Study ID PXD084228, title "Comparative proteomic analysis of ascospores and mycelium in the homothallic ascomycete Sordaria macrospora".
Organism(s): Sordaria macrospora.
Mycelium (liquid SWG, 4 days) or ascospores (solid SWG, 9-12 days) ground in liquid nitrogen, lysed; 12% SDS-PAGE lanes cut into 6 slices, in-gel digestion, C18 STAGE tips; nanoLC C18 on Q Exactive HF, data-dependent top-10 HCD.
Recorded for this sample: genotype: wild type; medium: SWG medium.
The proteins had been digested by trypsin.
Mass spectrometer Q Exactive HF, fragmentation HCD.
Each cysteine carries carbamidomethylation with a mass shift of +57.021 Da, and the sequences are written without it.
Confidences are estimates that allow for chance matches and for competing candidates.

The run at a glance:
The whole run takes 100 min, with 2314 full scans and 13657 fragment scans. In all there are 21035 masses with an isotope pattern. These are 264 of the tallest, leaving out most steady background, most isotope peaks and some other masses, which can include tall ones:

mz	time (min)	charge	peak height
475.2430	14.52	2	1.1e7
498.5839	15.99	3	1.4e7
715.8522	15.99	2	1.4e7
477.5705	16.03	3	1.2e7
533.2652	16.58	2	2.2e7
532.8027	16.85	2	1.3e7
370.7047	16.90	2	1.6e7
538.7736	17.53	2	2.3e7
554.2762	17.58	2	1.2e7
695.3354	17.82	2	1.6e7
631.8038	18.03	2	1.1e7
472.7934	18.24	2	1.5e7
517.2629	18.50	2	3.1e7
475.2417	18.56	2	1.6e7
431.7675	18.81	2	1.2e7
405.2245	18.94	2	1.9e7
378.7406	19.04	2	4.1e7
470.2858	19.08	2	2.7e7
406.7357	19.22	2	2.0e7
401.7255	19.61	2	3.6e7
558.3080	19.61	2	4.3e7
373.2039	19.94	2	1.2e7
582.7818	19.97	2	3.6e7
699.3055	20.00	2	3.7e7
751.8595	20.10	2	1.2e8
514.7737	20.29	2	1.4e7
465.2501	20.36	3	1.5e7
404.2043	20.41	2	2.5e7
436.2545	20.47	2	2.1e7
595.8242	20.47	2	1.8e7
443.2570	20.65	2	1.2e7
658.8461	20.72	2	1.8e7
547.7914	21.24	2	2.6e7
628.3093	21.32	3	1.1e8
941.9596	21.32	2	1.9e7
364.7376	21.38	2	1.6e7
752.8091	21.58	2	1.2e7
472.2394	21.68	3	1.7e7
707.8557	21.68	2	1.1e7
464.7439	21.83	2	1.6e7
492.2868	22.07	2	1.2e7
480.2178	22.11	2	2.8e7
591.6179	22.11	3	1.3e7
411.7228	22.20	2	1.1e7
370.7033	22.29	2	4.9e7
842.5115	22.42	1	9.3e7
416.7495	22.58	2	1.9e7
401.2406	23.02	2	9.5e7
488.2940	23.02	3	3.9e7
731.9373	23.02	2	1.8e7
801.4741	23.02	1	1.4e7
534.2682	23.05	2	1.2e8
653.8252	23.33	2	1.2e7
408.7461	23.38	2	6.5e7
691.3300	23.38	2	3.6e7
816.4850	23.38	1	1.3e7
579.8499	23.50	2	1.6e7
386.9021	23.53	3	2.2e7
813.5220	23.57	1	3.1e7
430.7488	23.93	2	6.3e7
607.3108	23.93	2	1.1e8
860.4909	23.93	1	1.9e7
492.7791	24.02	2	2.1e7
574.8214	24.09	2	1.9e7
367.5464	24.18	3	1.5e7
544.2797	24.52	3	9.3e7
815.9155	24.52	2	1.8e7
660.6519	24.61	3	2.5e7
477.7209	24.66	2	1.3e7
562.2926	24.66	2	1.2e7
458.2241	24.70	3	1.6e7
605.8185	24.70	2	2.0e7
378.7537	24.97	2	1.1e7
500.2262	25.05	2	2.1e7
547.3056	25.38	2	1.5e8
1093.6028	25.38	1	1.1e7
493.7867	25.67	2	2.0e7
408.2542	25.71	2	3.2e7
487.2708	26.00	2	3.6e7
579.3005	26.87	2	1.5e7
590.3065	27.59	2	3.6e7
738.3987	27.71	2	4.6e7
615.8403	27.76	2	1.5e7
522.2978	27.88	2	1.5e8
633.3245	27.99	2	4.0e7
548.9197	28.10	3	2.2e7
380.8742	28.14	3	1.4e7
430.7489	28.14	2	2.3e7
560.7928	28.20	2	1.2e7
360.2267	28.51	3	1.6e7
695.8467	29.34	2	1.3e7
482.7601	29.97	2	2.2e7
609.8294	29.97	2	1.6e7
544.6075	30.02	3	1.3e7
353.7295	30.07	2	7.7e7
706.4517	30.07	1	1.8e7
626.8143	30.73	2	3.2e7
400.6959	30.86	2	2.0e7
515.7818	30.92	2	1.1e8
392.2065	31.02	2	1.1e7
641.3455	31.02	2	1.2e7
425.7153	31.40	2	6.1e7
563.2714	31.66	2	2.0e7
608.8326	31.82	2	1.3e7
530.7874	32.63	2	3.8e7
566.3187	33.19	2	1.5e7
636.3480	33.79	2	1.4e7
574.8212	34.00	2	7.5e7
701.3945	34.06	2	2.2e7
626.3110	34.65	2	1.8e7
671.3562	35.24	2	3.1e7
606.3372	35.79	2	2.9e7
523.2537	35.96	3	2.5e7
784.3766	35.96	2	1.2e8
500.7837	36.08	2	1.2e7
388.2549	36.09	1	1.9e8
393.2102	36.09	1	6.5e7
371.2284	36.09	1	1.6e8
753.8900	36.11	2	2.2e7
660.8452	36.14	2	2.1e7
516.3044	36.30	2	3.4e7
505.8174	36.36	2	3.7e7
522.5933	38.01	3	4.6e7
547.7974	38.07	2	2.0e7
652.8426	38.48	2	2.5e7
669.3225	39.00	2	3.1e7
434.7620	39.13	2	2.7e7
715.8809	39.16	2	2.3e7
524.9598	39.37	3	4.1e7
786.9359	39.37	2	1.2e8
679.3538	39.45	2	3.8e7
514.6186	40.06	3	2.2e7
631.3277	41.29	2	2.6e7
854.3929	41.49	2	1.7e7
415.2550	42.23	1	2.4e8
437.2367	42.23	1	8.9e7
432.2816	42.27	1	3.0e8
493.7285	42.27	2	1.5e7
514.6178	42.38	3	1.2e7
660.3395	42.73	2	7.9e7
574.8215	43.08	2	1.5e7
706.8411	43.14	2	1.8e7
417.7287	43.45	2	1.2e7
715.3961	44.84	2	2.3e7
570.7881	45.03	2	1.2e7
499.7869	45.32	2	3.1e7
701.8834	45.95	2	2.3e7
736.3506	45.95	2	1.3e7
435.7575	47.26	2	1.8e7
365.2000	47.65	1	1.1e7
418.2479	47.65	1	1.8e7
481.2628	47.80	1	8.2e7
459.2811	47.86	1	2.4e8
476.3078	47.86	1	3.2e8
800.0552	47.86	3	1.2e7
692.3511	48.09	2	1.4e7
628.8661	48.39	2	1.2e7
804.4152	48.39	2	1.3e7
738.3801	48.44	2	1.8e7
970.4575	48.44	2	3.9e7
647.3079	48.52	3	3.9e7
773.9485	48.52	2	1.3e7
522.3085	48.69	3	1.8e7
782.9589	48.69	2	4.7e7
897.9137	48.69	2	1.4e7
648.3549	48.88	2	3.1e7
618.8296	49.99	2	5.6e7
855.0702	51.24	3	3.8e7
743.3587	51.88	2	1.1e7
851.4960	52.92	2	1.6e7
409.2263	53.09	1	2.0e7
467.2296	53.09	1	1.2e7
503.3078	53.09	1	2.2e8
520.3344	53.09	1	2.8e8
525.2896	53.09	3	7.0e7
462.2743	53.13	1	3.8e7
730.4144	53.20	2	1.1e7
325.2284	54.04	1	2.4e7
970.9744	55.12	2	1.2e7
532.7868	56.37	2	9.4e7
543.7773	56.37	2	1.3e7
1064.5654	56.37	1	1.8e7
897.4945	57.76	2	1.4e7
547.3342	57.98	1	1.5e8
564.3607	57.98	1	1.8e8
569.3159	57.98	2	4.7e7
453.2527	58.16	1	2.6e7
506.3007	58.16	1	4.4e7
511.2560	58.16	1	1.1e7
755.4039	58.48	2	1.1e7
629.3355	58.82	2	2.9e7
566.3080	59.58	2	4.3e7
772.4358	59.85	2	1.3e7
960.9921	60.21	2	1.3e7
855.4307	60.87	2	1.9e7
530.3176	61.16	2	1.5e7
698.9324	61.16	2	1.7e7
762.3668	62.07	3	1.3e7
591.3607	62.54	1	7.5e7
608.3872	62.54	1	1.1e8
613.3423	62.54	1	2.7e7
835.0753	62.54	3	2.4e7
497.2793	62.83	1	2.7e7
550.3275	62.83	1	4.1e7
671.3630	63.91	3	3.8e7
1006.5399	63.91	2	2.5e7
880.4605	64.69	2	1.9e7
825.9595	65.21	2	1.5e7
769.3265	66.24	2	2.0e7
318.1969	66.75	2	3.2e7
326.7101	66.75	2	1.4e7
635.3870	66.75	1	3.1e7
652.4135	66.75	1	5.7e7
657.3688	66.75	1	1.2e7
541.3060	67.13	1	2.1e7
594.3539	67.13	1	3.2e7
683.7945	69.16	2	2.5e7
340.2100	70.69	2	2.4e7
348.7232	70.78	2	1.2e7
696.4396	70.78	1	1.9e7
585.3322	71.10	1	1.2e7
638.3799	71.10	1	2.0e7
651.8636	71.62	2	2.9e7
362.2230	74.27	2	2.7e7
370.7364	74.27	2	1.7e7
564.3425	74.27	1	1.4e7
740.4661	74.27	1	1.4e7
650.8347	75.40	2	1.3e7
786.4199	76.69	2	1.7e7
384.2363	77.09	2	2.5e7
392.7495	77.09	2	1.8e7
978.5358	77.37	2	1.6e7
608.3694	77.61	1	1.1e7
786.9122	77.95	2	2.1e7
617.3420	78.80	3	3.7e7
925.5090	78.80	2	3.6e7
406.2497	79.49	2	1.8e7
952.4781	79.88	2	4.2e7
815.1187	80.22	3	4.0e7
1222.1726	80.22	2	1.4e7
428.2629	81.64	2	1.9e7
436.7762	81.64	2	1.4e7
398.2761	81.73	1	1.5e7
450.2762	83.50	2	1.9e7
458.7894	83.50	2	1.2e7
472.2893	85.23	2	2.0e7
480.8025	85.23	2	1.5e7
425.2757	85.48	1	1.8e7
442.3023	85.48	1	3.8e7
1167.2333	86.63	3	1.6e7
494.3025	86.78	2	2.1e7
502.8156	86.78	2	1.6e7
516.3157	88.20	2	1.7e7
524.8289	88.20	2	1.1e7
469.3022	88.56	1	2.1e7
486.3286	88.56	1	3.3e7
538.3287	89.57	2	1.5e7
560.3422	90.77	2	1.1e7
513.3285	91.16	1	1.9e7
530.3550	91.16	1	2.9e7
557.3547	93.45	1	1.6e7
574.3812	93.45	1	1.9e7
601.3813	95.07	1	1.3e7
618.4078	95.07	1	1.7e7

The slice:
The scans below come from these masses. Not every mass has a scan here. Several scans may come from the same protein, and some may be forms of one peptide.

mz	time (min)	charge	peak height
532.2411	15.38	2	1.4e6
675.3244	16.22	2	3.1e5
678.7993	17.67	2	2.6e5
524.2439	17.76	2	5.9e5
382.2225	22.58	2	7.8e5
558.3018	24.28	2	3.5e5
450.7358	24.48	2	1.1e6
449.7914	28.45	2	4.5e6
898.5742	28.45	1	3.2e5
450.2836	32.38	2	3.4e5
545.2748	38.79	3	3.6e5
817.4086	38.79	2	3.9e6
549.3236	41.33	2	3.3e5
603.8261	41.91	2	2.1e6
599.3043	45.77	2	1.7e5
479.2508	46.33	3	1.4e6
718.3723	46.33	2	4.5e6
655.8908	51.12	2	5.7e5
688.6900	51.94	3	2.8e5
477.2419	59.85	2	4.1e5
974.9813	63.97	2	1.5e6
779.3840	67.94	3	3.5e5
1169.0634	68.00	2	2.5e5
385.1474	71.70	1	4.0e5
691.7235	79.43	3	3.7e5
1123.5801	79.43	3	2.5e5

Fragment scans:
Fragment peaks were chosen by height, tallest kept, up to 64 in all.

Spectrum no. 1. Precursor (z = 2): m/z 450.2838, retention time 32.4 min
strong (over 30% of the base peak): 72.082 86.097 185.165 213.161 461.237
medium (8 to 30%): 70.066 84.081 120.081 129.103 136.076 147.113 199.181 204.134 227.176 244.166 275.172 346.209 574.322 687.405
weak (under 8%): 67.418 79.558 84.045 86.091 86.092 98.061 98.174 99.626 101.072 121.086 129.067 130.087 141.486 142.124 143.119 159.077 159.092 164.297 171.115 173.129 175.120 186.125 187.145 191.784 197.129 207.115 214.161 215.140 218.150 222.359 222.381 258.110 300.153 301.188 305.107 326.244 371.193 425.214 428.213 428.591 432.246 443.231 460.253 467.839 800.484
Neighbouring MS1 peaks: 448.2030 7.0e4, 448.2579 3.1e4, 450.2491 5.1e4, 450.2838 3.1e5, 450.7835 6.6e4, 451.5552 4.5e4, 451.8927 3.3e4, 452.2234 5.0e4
Matched peaks:
y1+ +K: 147.11
y2+ +G: 204.13
y3+ +A: 275.17
y4+ +A: 346.21
y5+ +N[Deamidated]: 461.24
y6+ +L: 574.32
y7+ +L: 687.41
y8+ +L: 800.48
b2+ +VL: 213.16
b3+ +L: 326.24
y1-H2O+: 129.10
y1-NH3+: 130.09
y2-H2O+: 186.13
a2+: 185.17
internal-AG-CO: 101.07
internal-AG: 129.07
internal-LL-CO: 199.18
internal-LL: 227.18
internal-N[Deamidated]AA: 258.11
internal-LN[Deamidated]AA: 371.19
imm V: 72.08
imm K-NH3: 84.08
imm L/I: 86.10
Rank 1: VLLLN[Deamidated]AAGK
Certainty: 99%
Protein: Rieske domain-containing protein (SMACR_09295, A0A8S9A1D5)

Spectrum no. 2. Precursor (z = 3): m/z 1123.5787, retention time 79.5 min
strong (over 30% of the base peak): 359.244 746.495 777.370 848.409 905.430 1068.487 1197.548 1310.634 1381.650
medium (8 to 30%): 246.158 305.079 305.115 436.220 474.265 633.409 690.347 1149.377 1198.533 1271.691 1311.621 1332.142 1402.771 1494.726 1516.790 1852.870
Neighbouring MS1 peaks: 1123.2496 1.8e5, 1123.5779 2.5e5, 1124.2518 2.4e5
Matched peaks:
y2+ +AR: 246.16
y3+ +I: 359.24
y4+ +D: 474.27
y6+ +SE: 690.35
y7+ +S: 777.37
y8+ +A: 848.41
y9+ +G: 905.43
y10+ +Y: 1068.49
y11+ +E: 1197.55
y12+ +L: 1310.63
y13+ +A: 1381.65
y14+ +L: 1494.73
y18+: 1852.87
y26++: 1311.62
b6+: 633.41
b7+ +I: 746.50
b13+: 1271.69
b14+ +M: 1402.77
Rank 1: LLGVHIIGPNAGEMIAEGTLALEYGASSEDIAR via the M+1 peak
Certainty: 98%
Protein: Dihydrolipoyl dehydrogenase (SMACR_08297, A0A8S8ZJB7)

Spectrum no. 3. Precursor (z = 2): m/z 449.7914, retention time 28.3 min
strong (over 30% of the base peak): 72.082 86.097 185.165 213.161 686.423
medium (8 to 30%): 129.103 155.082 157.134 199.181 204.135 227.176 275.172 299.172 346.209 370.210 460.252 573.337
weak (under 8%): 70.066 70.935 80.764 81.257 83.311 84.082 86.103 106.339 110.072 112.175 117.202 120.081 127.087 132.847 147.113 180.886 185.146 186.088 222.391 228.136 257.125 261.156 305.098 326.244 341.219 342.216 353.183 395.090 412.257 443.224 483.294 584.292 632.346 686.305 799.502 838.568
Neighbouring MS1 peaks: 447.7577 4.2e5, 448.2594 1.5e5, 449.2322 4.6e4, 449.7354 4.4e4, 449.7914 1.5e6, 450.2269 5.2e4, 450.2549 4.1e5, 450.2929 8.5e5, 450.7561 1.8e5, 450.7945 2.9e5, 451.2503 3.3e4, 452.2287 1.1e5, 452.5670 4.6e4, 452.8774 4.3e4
Against scan 1, this peptide measures about 0.98 Da lighter. Recurring here: scan 1's b2+, b3+, y1+, y2+, y3+ and y4+. Moved by the same mass: that scan's y5+ to 460.25, y6+ to 573.34, y7+ to 686.42, y8+ to 799.50.
Matched peaks:
y1+ +K: 147.11
y2+ +G: 204.14
y3+ +A: 275.17
y4+ +A: 346.21
y5+ +N: 460.25
y6+ +L: 573.34
y7+ +L: 686.42
y8+ +L: 799.50
b2+ +VL: 213.16
b3+ +L: 326.24
y1-H2O+: 129.10
y5-NH3+: 443.22
a2+: 185.17
internal-NA: 186.09
internal-LL-CO: 199.18
internal-LL: 227.18
internal-LN: 228.14
internal-NAA: 257.13
internal-LNA: 299.17
internal-LLN: 341.22
internal-LNAA: 370.21
internal-LLNA: 412.26
imm V: 72.08
imm K-NH3: 84.08
imm L/I: 86.10
Rank 1: VLLLNAAGK
Certainty: 99%
Protein: Rieske domain-containing protein (SMACR_09295, A0A8S9A1D5)

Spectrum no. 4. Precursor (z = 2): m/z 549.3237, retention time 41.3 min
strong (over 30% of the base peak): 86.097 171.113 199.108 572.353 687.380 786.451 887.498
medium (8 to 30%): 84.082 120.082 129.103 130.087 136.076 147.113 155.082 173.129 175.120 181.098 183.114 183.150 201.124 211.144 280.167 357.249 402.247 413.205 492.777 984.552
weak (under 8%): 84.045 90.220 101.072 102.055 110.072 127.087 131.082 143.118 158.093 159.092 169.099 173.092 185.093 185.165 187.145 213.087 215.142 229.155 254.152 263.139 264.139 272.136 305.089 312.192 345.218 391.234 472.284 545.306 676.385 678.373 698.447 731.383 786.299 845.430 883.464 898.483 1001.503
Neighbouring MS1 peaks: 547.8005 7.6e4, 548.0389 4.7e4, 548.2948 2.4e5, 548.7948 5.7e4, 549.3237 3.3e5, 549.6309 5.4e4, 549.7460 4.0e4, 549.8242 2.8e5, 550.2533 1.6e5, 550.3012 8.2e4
Matched peaks:
y1+ +R: 175.12
y3+ +IN: 402.25
y5+ +GL: 572.35
y6+ +D: 687.38
y7+ +V: 786.45
y8+ +T: 887.50
y9+ +P: 984.55
y9++: 492.78
b2+ +IP: 211.14
b3+ +T: 312.19
y1-NH3+: 158.09
y2-NH3+: 272.14
a2+: 183.15
internal-GL-CO: 143.12
internal-GL: 171.11
internal-TV-CO: 173.13
internal-PT-H2O: 181.10
internal-TV-H2O: 183.11
internal-PT: 199.11
internal-TV: 201.12
internal-PTVD: 413.21
imm L/I: 86.10
Rank 1: IPTVDGLINR
Certainty: 99%
Protein: Dihydroorotate dehydrogenase catalytic domain-containing protein (SMACR_04653, A0A8S8ZFK1)

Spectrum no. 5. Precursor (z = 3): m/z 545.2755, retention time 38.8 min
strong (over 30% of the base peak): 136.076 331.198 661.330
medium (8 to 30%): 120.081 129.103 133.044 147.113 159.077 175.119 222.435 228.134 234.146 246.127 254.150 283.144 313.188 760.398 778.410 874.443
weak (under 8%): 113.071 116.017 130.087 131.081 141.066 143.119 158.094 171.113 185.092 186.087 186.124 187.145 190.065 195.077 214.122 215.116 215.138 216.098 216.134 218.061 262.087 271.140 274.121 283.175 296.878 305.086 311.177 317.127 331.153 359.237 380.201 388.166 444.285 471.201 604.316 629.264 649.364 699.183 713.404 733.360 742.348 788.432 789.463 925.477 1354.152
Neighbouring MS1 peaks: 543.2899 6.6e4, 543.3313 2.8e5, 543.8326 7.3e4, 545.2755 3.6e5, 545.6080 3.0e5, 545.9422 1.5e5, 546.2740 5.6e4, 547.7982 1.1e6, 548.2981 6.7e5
Matched peaks:
y1+ +K: 147.11
y2+ +S: 234.15
y3+ +P: 331.20
y4+ +I: 444.29
y5+ +C: 604.32
y6+ +G: 661.33
y7+ +V: 760.40
y8+ +N: 874.44
b2+ +GT: 159.08
y1-H2O+: 129.10
y1-NH3+: 130.09
y2-H2O+: 216.13
y3-H2O+: 313.19
b2-H2O+: 141.07
b3-H2O+: 254.15
b4-H2O+: 311.18
b7-H2O+: 629.26
b8-H2O+: 742.35
a2+: 131.08
internal-LG-CO: 143.12
internal-LG: 171.11
internal-PS: 185.09
internal-TL-CO: 187.15
internal-GC-CO: 190.07
internal-TL: 215.14
internal-GGT: 216.10
internal-GC: 218.06
internal-LN: 228.13
internal-CL-CO: 246.13
internal-TC: 262.09
internal-NVG: 271.14
internal-CL: 274.12
internal-VGC: 317.13
internal-CLN: 388.17
imm C(cam): 133.04
Rank 1: GTLGGTCLNVGCIPSK
Certainty: 99%
Protein: Dihydrolipoyl dehydrogenase (SMACR_08297, A0A8S8ZJB7)

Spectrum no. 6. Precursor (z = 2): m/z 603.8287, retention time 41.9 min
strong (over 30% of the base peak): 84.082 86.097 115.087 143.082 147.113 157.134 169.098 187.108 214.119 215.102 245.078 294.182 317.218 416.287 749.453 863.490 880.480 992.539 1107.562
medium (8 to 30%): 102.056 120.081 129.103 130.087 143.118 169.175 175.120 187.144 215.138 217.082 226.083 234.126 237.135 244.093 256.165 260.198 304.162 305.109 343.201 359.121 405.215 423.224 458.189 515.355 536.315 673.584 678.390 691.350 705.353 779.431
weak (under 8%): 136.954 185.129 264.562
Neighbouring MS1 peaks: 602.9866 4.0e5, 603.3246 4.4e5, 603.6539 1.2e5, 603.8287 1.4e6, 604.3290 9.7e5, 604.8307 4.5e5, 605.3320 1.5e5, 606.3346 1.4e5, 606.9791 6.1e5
Matched peaks:
y1+ +K: 147.11
y2+ +L: 260.20
y3+ +G: 317.22
y4+ +V: 416.29
y5+ +V: 515.36
y7+ +FS: 749.45
y8+ +N: 863.49
y9+ +E: 992.54
y10+ +D: 1107.56
b2+ +VD: 215.10
b4+ +EN: 458.19
y1-H2O+: 129.10
y1-NH3+: 130.09
a2+: 187.11
internal-DE-CO: 217.08
internal-EN-H2O: 226.08
internal-EN: 244.09
internal-DE: 245.08
internal-VVG: 256.17
internal-DEN: 359.12
imm K-NH3: 84.08
imm L/I: 86.10
imm E: 102.06
imm F: 120.08
Rank 1: VDENFSVVGLK
Certainty: 90%
Protein: Rieske domain-containing protein (SMACR_09295, A0A8S9A1D5)
Likely also present: AAAITTAALEFK [z=2] - b2+ 143.08, b3+ 214.12, y2+ 294.18, y3+ 423.22, y7+ 779.43, y8+ 880.48

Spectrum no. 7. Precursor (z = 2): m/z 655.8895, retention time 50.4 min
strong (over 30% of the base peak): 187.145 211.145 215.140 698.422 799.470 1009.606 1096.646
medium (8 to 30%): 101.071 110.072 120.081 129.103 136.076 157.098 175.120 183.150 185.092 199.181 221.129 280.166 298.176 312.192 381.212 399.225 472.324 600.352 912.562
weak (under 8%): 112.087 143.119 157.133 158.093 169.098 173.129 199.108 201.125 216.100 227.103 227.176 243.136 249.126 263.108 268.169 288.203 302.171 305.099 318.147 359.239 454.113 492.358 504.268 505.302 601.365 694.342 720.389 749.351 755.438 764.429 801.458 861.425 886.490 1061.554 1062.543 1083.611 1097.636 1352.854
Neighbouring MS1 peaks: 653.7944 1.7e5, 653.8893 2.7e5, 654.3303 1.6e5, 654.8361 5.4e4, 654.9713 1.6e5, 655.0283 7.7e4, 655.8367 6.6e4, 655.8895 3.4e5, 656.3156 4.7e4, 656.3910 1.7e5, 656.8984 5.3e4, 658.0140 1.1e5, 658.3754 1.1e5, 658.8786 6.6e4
Matched peaks:
y1+ +R: 175.12
y3+ +IA: 359.24
y4+ +I: 472.32
y5+ +E: 601.37
y6+ +P: 698.42
y7+ +T: 799.47
y8+ +L: 912.56
y9+ +P: 1009.61
y9++: 505.30
y10+ +S: 1096.65
b2+ +TL: 215.14
b3+ +S: 302.17
b4+ +P: 399.23
y1-NH3+: 158.09
b4-H2O+: 381.21
a2+: 187.15
internal-SP-CO: 157.10
internal-LS-CO: 173.13
internal-PL-CO: 183.15
internal-SP: 185.09
internal-TP: 199.11
internal-II-CO: 199.18
internal-LS: 201.13
internal-PL: 211.15
internal-PE: 227.10
internal-II: 227.18
internal-EI: 243.14
internal-LSP-H2O: 280.17
internal-LSP: 298.18
internal-PLT: 312.19
imm R-NH3: 112.09
Rank 1: TLSPLTPEIIAR
Certainty: 99%
Protein: Eukaryotic translation initiation factor 2 subunit gamma (SMACR_00630, A0A8S8ZV65)

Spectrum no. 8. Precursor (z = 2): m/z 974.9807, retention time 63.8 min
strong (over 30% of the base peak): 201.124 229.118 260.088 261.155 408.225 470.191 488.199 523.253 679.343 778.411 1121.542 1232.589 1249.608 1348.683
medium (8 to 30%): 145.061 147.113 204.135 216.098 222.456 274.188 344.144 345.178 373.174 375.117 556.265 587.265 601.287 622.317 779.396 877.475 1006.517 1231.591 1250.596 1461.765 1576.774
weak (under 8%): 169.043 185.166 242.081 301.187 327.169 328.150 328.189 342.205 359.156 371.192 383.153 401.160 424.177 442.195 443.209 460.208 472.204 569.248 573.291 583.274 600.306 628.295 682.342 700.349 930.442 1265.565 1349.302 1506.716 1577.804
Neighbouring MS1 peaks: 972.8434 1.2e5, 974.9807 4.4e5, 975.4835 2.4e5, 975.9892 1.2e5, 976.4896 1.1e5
Matched peaks:
y1+ +K: 147.11
y2+ +G: 204.14
y3+ +G: 261.16
y4+ +F: 408.23
y5+ +D: 523.25
y6+ +V: 622.32
y7+ +G: 679.34
y8+ +V: 778.41
y9+ +V: 877.48
y10+ +E: 1006.52
y11+ +D: 1121.54
y12+ +Q: 1249.61
y13+ +V: 1348.68
y14+ +I: 1461.77
y15+ +D: 1576.77
b2+ +SG: 145.06
b3+ +D: 260.09
b4+ +I: 373.17
b5+ +D: 488.20
b6+ +I: 601.29
b7+ +V: 700.35
y12-H2O+: 1231.59
y12-NH3+: 1232.59
b3-H2O+: 242.08
b5-H2O+: 470.19
b6-H2O+: 583.27
b7-H2O+: 682.34
a4+: 345.18
a5+: 460.21
a6+: 573.29
internal-DI-CO: 201.12
internal-DI: 229.12
internal-DIV: 328.19
internal-IDI: 342.21
internal-DID: 344.14
internal-VGVD: 371.19
internal-VQDE: 472.20
Rank 1: SGDIDIVQDEVVGVDFGGK
Certainty: 99%
Protein: Rieske domain-containing protein (SMACR_09295, A0A8S9A1D5)

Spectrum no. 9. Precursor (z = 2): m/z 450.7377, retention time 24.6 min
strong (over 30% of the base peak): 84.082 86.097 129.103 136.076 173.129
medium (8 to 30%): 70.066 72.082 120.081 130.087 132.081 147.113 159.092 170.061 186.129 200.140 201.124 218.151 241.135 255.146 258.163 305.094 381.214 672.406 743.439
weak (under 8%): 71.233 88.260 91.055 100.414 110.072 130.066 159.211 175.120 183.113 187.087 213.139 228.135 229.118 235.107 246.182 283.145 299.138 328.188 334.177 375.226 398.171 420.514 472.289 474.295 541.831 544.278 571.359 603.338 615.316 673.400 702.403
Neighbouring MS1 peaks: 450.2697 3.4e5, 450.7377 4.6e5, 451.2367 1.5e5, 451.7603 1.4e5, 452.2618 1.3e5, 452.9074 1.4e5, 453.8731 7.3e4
Matched peaks:
y1+ +K: 147.11
y2+ +A: 218.15
y3+ +Y: 381.21
y4+ +Y: 544.28
y5+ +A: 615.32
y1-H2O+: 129.10
y1-NH3+: 130.09
y2-H2O+: 200.14
y2-NH3+: 201.12
a2+: 258.16
internal-VAY: 334.18
internal-AYY: 398.17
imm V: 72.08
imm K-NH3: 84.08
imm Y: 136.08
imm W: 159.09
Rank 1: WVAYYAK
Certainty: 99%
Protein: Rieske domain-containing protein (SMACR_09295, A0A8S9A1D5)

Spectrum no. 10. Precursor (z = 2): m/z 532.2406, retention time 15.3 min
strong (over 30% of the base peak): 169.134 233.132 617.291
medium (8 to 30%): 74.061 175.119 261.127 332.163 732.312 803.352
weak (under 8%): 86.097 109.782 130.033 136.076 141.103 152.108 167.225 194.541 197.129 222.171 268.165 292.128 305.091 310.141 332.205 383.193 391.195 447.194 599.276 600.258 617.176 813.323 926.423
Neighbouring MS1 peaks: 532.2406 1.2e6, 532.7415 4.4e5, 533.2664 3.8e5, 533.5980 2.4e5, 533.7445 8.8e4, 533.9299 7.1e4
Matched peaks:
y1+ +R: 175.12
y3+ +TD: 391.20
y5+ +PE: 617.29
y6+ +D: 732.31
y7+ +A: 803.35
b2+ +M[Oxidation]I: 261.13
b3+ +A: 332.16
b4+ +D: 447.19
y5-H2O+: 599.28
y5-NH3+: 600.26
b2-CH4SO+: 197.13
b3-CH4SO+: 268.17
b4-CH4SO+: 383.19
a2+: 233.13
imm T: 74.06
imm L/I: 86.10
Rank 1: M[Oxidation]IADPETDR
Certainty: 99%
Protein: Dihydrolipoyl dehydrogenase (SMACR_08297, A0A8S8ZJB7)

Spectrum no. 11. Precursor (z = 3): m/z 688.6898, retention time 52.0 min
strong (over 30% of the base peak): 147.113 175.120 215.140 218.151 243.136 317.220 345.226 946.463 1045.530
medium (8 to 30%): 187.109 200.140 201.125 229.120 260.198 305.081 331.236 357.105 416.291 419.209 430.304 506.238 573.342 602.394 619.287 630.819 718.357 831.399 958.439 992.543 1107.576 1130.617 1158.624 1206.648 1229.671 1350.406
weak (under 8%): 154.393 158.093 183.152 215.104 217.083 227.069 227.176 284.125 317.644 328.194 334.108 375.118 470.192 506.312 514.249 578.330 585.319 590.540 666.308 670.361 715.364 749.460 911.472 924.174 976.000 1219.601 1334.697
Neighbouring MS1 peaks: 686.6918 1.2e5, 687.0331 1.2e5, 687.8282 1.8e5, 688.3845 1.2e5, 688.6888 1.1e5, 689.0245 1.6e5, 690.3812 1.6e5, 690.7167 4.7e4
Relative to scan 6, this peptide measures about 857.40 Da heavier. Shared peaks include that scan's y1+, y2+, y3+, y4+, y7+, y9+ and y10+.
Matched peaks:
y1+ +K: 147.11
y2+ +L: 260.20
y3+ +G: 317.22
y4+ +V: 416.29
y6+ +SV: 602.39
y7+ +F: 749.46
y9+ +EN: 992.54
y10+ +D: 1107.58
y11+ +V: 1206.65
y17++: 911.47
y18++ +E: 976.00
b2+ +LE: 243.14
a2+: 215.14
internal-DDGS: 375.12
Rank 1: LEDDGSLKVDENFSVVGLK
Certainty: 99%
Protein: Rieske domain-containing protein (SMACR_09295, A0A8S9A1D5)

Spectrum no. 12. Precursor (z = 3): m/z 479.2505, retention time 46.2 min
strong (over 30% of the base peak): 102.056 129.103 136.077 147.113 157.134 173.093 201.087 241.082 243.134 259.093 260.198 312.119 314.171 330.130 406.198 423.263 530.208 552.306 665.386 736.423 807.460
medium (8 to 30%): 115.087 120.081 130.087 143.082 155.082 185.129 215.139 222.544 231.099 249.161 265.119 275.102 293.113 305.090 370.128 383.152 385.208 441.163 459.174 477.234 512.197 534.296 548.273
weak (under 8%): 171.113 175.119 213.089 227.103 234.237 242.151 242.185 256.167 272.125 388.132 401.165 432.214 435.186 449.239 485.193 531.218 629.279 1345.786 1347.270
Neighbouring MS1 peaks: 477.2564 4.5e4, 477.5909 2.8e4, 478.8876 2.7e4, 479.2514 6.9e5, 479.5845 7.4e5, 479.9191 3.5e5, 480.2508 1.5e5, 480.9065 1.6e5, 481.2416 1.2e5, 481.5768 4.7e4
Matched peaks:
y1+ +K: 147.11
y2+ +I: 260.20
y3+ +Y: 423.26
y4+ +E: 552.31
y5+ +I: 665.39
y6+ +A: 736.42
y7+ +A: 807.46
b2+ +AE: 201.09
b3+ +E: 330.13
b4+ +E: 459.17
b5+ +A: 530.21
b6+ +V: 629.28
y1-H2O+: 129.10
y1-NH3+: 130.09
y2-H2O+: 242.19
y4-H2O+: 534.30
b3-H2O+: 312.12
b4-H2O+: 441.16
b5-H2O+: 512.20
a2+: 173.09
internal-AA-CO: 115.09
internal-AA: 143.08
internal-AI-CO: 157.13
internal-AV: 171.11
internal-AI: 185.13
internal-IE-CO: 215.14
internal-EE-CO: 231.10
internal-EE-H2O: 241.08
internal-AVA: 242.15
internal-IE: 243.13
internal-AAI: 256.17
internal-EE: 259.09
internal-EY-CO: 265.12
internal-EY-H2O: 275.10
internal-EY: 293.11
internal-AIE: 314.17
internal-AAIE: 385.21
internal-IEY: 406.20
internal-AIEY: 477.23
imm E: 102.06
imm Y: 136.08
Rank 1: AEEEAVAAIEYIK
Certainty: 99%
Protein: Dihydrolipoyl dehydrogenase (SMACR_08297, A0A8S8ZJB7)

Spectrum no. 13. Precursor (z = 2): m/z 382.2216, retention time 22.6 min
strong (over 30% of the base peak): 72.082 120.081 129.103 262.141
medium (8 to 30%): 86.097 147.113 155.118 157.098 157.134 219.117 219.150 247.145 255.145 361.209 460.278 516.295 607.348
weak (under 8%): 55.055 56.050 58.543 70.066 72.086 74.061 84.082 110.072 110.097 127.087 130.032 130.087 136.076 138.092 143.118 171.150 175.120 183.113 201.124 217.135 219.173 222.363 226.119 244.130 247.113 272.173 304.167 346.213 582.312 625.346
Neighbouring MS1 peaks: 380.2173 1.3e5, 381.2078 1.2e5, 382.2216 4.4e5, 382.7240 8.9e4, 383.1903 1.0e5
Matched peaks:
y1+ +K: 147.11
y2+ +D: 262.14
y3+ +V: 361.21
y4+ +V: 460.28
y5+ +F: 607.35
b2+ +GV: 157.10
b3+ +F: 304.17
y1-NH3+: 130.09
y2-H2O+: 244.13
a2+: 129.10
internal-VF-CO: 219.15
internal-VF: 247.15
internal-VFV: 346.21
imm V: 72.08
imm K-NH3: 84.08
imm F: 120.08
Rank 1: GVFVVDK
Certainty: 99%
Protein: thioredoxin-dependent peroxiredoxin (SMACR_05546, A0A8S8ZXN1)

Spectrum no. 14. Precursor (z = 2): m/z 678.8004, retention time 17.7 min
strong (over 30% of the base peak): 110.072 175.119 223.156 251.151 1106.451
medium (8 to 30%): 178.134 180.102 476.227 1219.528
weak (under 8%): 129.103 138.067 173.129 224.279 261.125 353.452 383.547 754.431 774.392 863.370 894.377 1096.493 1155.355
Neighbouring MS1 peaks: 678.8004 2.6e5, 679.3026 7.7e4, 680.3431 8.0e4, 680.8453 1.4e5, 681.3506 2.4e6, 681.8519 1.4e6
Matched peaks:
y1+ +R: 175.12
y3+ +WD: 476.23
y7+: 863.37
y10+ +GGE: 1106.45
y11+ +I: 1219.53
b2+ +HI: 251.15
a2+: 223.16
imm H: 110.07
Rank 1: HIGGESANDWDR
Certainty: 90%
Protein: Acyltransferase MbtK/IucB-like conserved domain-containing protein (SMACR_03581, A0A8S9A7N2)

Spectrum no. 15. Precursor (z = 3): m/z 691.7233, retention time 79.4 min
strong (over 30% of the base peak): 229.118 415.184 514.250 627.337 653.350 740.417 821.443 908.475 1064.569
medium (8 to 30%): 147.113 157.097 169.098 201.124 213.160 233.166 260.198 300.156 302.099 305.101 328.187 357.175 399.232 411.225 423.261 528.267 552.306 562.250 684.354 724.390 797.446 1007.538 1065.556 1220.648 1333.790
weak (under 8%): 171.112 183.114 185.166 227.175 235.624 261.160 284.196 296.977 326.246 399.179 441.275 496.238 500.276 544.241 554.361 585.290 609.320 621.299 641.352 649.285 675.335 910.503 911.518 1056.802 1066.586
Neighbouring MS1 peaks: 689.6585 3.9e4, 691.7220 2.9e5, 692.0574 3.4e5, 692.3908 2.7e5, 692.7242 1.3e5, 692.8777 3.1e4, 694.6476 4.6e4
Matched peaks:
y1+ +K: 147.11
y2+ +L: 260.20
y3+ +Y: 423.26
y4+ +E: 552.31
y5+ +T: 653.35
y6+ +A: 724.39
y7+ +P: 821.44
y7++: 411.23
y8+ +S: 908.48
y9+ +V: 1007.54
y10+ +G: 1064.57
y12+ +GV: 1220.65
b2+ +LD: 229.12
b3+ +A: 300.16
b4+ +D: 415.18
b5+ +I: 528.27
b6+ +V: 627.34
b7+ +I: 740.42
b6-H2O+: 609.32
a2+: 201.12
a5+: 500.28
internal-GV: 157.10
internal-PA: 169.10
internal-LG: 171.11
internal-IV-CO: 185.17
internal-IV: 213.16
internal-IL: 227.18
internal-ILG: 284.20
internal-DAD: 302.10
internal-IVI: 326.25
internal-DIV: 328.19
internal-DIVI: 441.28
internal-PATEY: 562.25
internal-PATEYL: 675.34
Rank 1: LDADIVILGVGVSPATEYLK
Certainty: 99%
Protein: Rieske domain-containing protein (SMACR_09295, A0A8S9A1D5)

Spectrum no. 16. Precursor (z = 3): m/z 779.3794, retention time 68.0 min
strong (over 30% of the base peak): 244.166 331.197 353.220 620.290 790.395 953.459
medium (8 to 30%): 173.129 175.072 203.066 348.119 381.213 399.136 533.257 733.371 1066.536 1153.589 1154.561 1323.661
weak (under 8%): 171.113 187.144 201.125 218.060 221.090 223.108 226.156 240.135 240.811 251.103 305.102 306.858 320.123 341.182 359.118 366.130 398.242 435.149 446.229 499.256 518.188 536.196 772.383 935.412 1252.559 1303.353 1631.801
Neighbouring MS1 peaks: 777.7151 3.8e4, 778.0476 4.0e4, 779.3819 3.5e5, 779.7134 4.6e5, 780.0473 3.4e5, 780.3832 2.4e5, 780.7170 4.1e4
Matched peaks:
y2+ +PK: 244.17
y3+ +S: 331.20
y4+ +D: 446.23
y5+ +S: 533.26
y6+ +S: 620.29
y7+ +L: 733.37
y8+ +G: 790.40
y9+ +Y: 953.46
y10+ +I: 1066.54
y11+ +S: 1153.59
y13+ +GL: 1323.66
b2+ +DS: 203.07
b3+ +Y: 366.13
y2-H2O+: 226.16
y8-H2O+: 772.38
b3-H2O+: 348.12
b4-H2O+: 435.15
b5-H2O+: 536.20
b13-H2O+: 1252.56
a2+: 175.07
internal-GL: 171.11
internal-LS-CO: 173.13
internal-LS: 201.13
internal-SY-CO: 223.11
internal-SY: 251.10
Rank 1: DSYSTLSSATGLSIYGLSSDSPK
Certainty: 99%
Protein: thioredoxin-dependent peroxiredoxin (SMACR_05546, A0A8S8ZXN1)

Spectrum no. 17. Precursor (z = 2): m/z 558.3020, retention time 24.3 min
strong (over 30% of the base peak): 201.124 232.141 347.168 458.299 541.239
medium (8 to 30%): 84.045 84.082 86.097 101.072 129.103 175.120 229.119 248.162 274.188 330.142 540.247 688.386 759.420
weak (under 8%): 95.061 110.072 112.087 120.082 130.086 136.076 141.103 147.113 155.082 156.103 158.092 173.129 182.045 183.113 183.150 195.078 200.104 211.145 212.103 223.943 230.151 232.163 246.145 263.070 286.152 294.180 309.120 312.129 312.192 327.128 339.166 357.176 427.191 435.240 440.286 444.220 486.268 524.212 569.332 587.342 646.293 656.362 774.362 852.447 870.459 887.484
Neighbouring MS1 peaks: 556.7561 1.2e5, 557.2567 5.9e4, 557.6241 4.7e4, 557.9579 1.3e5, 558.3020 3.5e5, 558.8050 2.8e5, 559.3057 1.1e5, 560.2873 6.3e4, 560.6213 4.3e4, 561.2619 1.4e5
Matched peaks:
y1+ +K: 147.11
y2+ +T: 248.16
y4+ +PL: 458.30
y5+ +E: 587.34
y6+ +T: 688.39
y7+ +A: 759.42
y8+ +Q: 887.48
b2+ +DL: 229.12
b3+ +Q: 357.18
y1-H2O+: 129.10
y1-NH3+: 130.09
y2-H2O+: 230.15
y4-H2O+: 440.29
y5-H2O+: 569.33
y8-NH3+: 870.46
y8-H2O++: 435.24
b3-H2O+: 339.17
a2+: 201.12
internal-PLT-H2O: 294.18
internal-PLT: 312.19
imm E-H2O: 84.05
imm K-NH3: 84.08
imm L/I: 86.10
imm Q: 101.07
Rank 1: DLQATEPLTK
Certainty: 99%
Protein: Dihydroorotate dehydrogenase catalytic domain-containing protein (SMACR_04653, A0A8S8ZFK1)

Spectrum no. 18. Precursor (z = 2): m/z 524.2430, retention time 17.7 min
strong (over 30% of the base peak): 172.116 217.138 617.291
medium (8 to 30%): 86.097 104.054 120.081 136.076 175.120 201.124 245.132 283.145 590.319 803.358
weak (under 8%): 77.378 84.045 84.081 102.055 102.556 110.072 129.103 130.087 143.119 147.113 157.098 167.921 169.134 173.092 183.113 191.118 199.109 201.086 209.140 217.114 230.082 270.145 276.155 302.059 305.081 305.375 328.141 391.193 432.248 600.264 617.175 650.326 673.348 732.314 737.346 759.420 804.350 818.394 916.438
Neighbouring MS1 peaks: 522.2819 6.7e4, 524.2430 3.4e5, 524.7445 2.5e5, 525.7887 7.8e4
Compared with scan 10, the neutral mass is about 16.00 Da lighter. Recurring here: that scan's y1+, y3+, y5+, y6+ and y7+. Moved by the same mass: scan 10's b2+ to 245.13.
Matched peaks:
y1+ +R: 175.12
y3+ +TD: 391.19
y5+ +PE: 617.29
y6+ +D: 732.31
y7+ +A: 803.36
y8+ +I: 916.44
b2+ +MI: 245.13
y5-NH3+: 600.26
a2+: 217.14
imm E-H2O: 84.05
imm L/I: 86.10
imm E: 102.06
imm M: 104.05
Rank 1: MIADPETDR
Certainty: 99%
Protein: Dihydrolipoyl dehydrogenase (SMACR_08297, A0A8S8ZJB7)

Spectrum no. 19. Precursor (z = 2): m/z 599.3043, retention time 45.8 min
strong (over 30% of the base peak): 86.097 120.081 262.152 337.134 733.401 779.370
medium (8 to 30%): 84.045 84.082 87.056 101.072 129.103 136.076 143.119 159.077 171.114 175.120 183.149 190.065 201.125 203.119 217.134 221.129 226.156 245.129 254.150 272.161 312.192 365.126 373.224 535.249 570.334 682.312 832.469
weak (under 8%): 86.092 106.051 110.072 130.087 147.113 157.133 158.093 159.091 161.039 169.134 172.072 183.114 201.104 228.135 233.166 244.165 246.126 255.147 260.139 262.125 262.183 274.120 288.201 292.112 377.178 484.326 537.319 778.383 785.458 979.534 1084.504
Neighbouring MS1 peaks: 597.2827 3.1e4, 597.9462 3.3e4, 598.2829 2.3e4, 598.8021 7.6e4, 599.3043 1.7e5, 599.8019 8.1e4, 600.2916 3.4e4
Matched peaks:
y1+ +R: 175.12
y2+ +S: 262.15
y3+ +N[Deamidated]: 377.18
y5+ +SA: 535.25
y6+ +F: 682.31
y7+ +P: 779.37
y10+ +GTF: 1084.50
b2+ +IG: 171.11
b3+ +T: 272.16
y1-NH3+: 158.09
y2-NH3+: 245.13
b3-H2O+: 254.15
a2+: 143.12
a3+: 244.17
internal-GT: 159.08
imm L/I: 86.10
imm F: 120.08
Rank 1: IGTFPFSAN[Deamidated]SR
Certainty: 99%
Protein: Dihydrolipoyl dehydrogenase (SMACR_08297, A0A8S8ZJB7)

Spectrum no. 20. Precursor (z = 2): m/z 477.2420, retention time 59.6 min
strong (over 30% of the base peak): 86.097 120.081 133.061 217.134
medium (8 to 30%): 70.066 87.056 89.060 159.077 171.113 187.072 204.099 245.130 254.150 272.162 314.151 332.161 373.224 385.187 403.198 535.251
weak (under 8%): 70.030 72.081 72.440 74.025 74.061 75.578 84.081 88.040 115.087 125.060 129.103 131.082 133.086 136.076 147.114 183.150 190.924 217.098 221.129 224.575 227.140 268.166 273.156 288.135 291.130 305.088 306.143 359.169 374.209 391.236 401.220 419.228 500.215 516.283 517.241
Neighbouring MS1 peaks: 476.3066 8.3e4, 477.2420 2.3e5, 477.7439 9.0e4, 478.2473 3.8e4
Against scan 19, the neutral mass is about 244.12 Da lighter. Shared peaks include that scan's b2+ and b3+. Moved by the same mass: that scan's y5+ to 291.13 (y3+ here), y7+ to 535.25 (y5+ here).
Matched peaks:
y1+ +N: 133.06
y2+ +A: 204.10
y3+ +S: 291.13
y5+ +PF: 535.25
b2+ +IG: 171.11
b3+ +T: 272.16
b4+ +F: 419.23
b5+ +P: 516.28
y2-NH3+: 187.07
y5-H2O+: 517.24
b3-H2O+: 254.15
b4-H2O+: 401.22
a4+: 391.24
internal-GT-CO: 131.08
internal-GT: 159.08
internal-FP-CO: 217.13
internal-FP: 245.13
internal-GTF-H2O: 288.14
internal-GTF: 306.14
internal-PFS-H2O: 314.15
internal-PFS: 332.16
internal-GTFP: 403.20
imm P: 70.07
imm T: 74.06
imm L/I: 86.10
imm N: 87.06
imm F: 120.08
Rank 1: IGTFPFSAN
Certainty: 99%
Protein: Dihydrolipoyl dehydrogenase (SMACR_08297, A0A8S8ZJB7)

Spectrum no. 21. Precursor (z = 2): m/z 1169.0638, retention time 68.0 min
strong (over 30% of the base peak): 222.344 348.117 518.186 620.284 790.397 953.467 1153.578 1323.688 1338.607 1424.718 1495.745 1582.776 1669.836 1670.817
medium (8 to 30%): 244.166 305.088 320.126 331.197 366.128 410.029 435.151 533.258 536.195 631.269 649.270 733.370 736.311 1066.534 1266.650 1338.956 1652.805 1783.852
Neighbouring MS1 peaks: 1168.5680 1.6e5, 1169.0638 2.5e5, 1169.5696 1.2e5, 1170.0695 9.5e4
Matched peaks:
y2+ +PK: 244.17
y3+ +S: 331.20
y5+ +SD: 533.26
y6+ +S: 620.28
y7+ +L: 733.37
y8+ +G: 790.40
y9+ +Y: 953.47
y10+ +I: 1066.53
y11+ +S: 1153.58
y12+ +L: 1266.65
y13+ +G: 1323.69
y14+ +T: 1424.72
y15+ +A: 1495.75
y16+ +S: 1582.78
y17+ +S: 1669.84
b3+ +DSY: 366.13
y17-NH3+: 1652.81
b3-H2O+: 348.12
b4-H2O+: 435.15
b5-H2O+: 536.20
b6-H2O+: 649.27
b7-H2O+: 736.31
Rank 1: DSYSTLSSATGLSIYGLSSDSPK via the M+1 peak
Certainty: 99%
Protein: thioredoxin-dependent peroxiredoxin (SMACR_05546, A0A8S8ZXN1)

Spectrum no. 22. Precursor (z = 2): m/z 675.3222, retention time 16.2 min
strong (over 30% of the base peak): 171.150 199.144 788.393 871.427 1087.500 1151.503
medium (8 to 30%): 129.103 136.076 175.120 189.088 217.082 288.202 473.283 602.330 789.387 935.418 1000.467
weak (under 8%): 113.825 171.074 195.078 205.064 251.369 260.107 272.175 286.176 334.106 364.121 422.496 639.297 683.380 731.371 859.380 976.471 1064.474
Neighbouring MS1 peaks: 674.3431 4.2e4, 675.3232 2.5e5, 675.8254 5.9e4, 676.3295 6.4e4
Matched peaks:
y1+ +R: 175.12
y2+ +I: 288.20
y4+ +GQ: 473.28
y5+ +E: 602.33
y6+ +E: 731.37
y7+ +G: 788.39
y8+ +M[Oxidation]: 935.42
y9+ +E: 1064.47
y10+ +S: 1151.50
b2+ +VV: 199.14
b3+ +S: 286.18
y8-CH4SO+: 871.43
y9-CH4SO+: 1000.47
y10-CH4SO+: 1087.50
a2+: 171.15
internal-SE-CO: 189.09
internal-M[Oxidation]G: 205.06
internal-SE: 217.08
internal-EM[Oxidation]G: 334.11
internal-SEM[Oxidation]: 364.12
Rank 1: VVSEM[Oxidation]GEEGQIR
Certainty: 99%
Protein: thioredoxin-dependent peroxiredoxin (SMACR_05546, A0A8S8ZXN1)

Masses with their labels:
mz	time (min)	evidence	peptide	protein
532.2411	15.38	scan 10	M[Oxidation]IADPETDR	Dihydrolipoyl dehydrogenase (A0A8S8ZJB7)
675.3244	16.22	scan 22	VVSEM[Oxidation]GEEGQIR	thioredoxin-dependent peroxiredoxin (A0A8S8ZXN1)
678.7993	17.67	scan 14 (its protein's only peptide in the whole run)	HIGGESANDWDR	Acyltransferase MbtK/IucB-like conserved domain-containing protein (A0A8S9A7N2) (rests on one peptide)
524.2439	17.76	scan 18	MIADPETDR	Dihydrolipoyl dehydrogenase (A0A8S8ZJB7)
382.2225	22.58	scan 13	GVFVVDK	thioredoxin-dependent peroxiredoxin (A0A8S8ZXN1)
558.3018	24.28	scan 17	DLQATEPLTK	Dihydroorotate dehydrogenase catalytic domain-containing protein (A0A8S8ZFK1)
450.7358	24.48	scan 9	WVAYYAK	Rieske domain-containing protein (A0A8S9A1D5)
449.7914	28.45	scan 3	VLLLNAAGK	Rieske domain-containing protein (A0A8S9A1D5)
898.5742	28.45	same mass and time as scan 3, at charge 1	VLLLNAAGK	Rieske domain-containing protein (A0A8S9A1D5)
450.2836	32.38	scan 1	VLLLN[Deamidated]AAGK	Rieske domain-containing protein (A0A8S9A1D5)
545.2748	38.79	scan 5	GTLGGTCLNVGCIPSK	Dihydrolipoyl dehydrogenase (A0A8S8ZJB7)
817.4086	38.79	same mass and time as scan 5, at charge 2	GTLGGTCLNVGCIPSK	Dihydrolipoyl dehydrogenase (A0A8S8ZJB7)
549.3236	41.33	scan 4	IPTVDGLINR	Dihydroorotate dehydrogenase catalytic domain-containing protein (A0A8S8ZFK1)
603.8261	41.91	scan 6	VDENFSVVGLK	Rieske domain-containing protein (A0A8S9A1D5)
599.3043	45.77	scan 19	IGTFPFSAN[Deamidated]SR	Dihydrolipoyl dehydrogenase (A0A8S8ZJB7)
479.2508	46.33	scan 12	AEEEAVAAIEYIK	Dihydrolipoyl dehydrogenase (A0A8S8ZJB7)
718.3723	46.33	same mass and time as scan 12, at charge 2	AEEEAVAAIEYIK	Dihydrolipoyl dehydrogenase (A0A8S8ZJB7)
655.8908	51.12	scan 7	TLSPLTPEIIAR	Eukaryotic translation initiation factor 2 subunit gamma (A0A8S8ZV65)
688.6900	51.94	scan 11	LEDDGSLKVDENFSVVGLK	Rieske domain-containing protein (A0A8S9A1D5)
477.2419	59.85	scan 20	IGTFPFSAN	Dihydrolipoyl dehydrogenase (A0A8S8ZJB7)
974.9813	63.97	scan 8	SGDIDIVQDEVVGVDFGGK	Rieske domain-containing protein (A0A8S9A1D5)
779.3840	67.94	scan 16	DSYSTLSSATGLSIYGLSSDSPK	thioredoxin-dependent peroxiredoxin (A0A8S8ZXN1)
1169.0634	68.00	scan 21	DSYSTLSSATGLSIYGLSSDSPK via the M+1 peak	thioredoxin-dependent peroxiredoxin (A0A8S8ZXN1)
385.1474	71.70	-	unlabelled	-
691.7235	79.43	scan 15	LDADIVILGVGVSPATEYLK	Rieske domain-containing protein (A0A8S9A1D5)
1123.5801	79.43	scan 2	LLGVHIIGPNAGEMIAEGTLALEYGASSEDIAR via the M+1 peak	Dihydrolipoyl dehydrogenase (A0A8S8ZJB7)

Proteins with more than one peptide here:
- Scans 1, 3, 6, 8, 9, 11 and 15: 6 peptides of Rieske domain-containing protein (SMACR_09295, A0A8S9A1D5). These scans cover residues 86-94, 250-268, 413-432, 439-457 and 545-551 of its 598 residues.
- Scans 2, 5, 10, 12, 18, 19 and 20: 6 peptides of Dihydrolipoyl dehydrogenase (SMACR_08297, A0A8S8ZJB7). These scans cover residues 72-87, 362-374, 414-424 and 437-478 of its 504 residues.
- Scans 4 and 17: 2 peptides of Dihydroorotate dehydrogenase catalytic domain-containing protein (SMACR_04653, A0A8S8ZFK1). These scans cover residues 225-234 and 337-346 of its 519 residues.
- Scans 13, 16, 21 and 22: 3 peptides of thioredoxin-dependent peroxiredoxin (SMACR_05546, A0A8S8ZXN1). These scans cover residues 142-164, 203-209 and 231-242 of its 416 residues.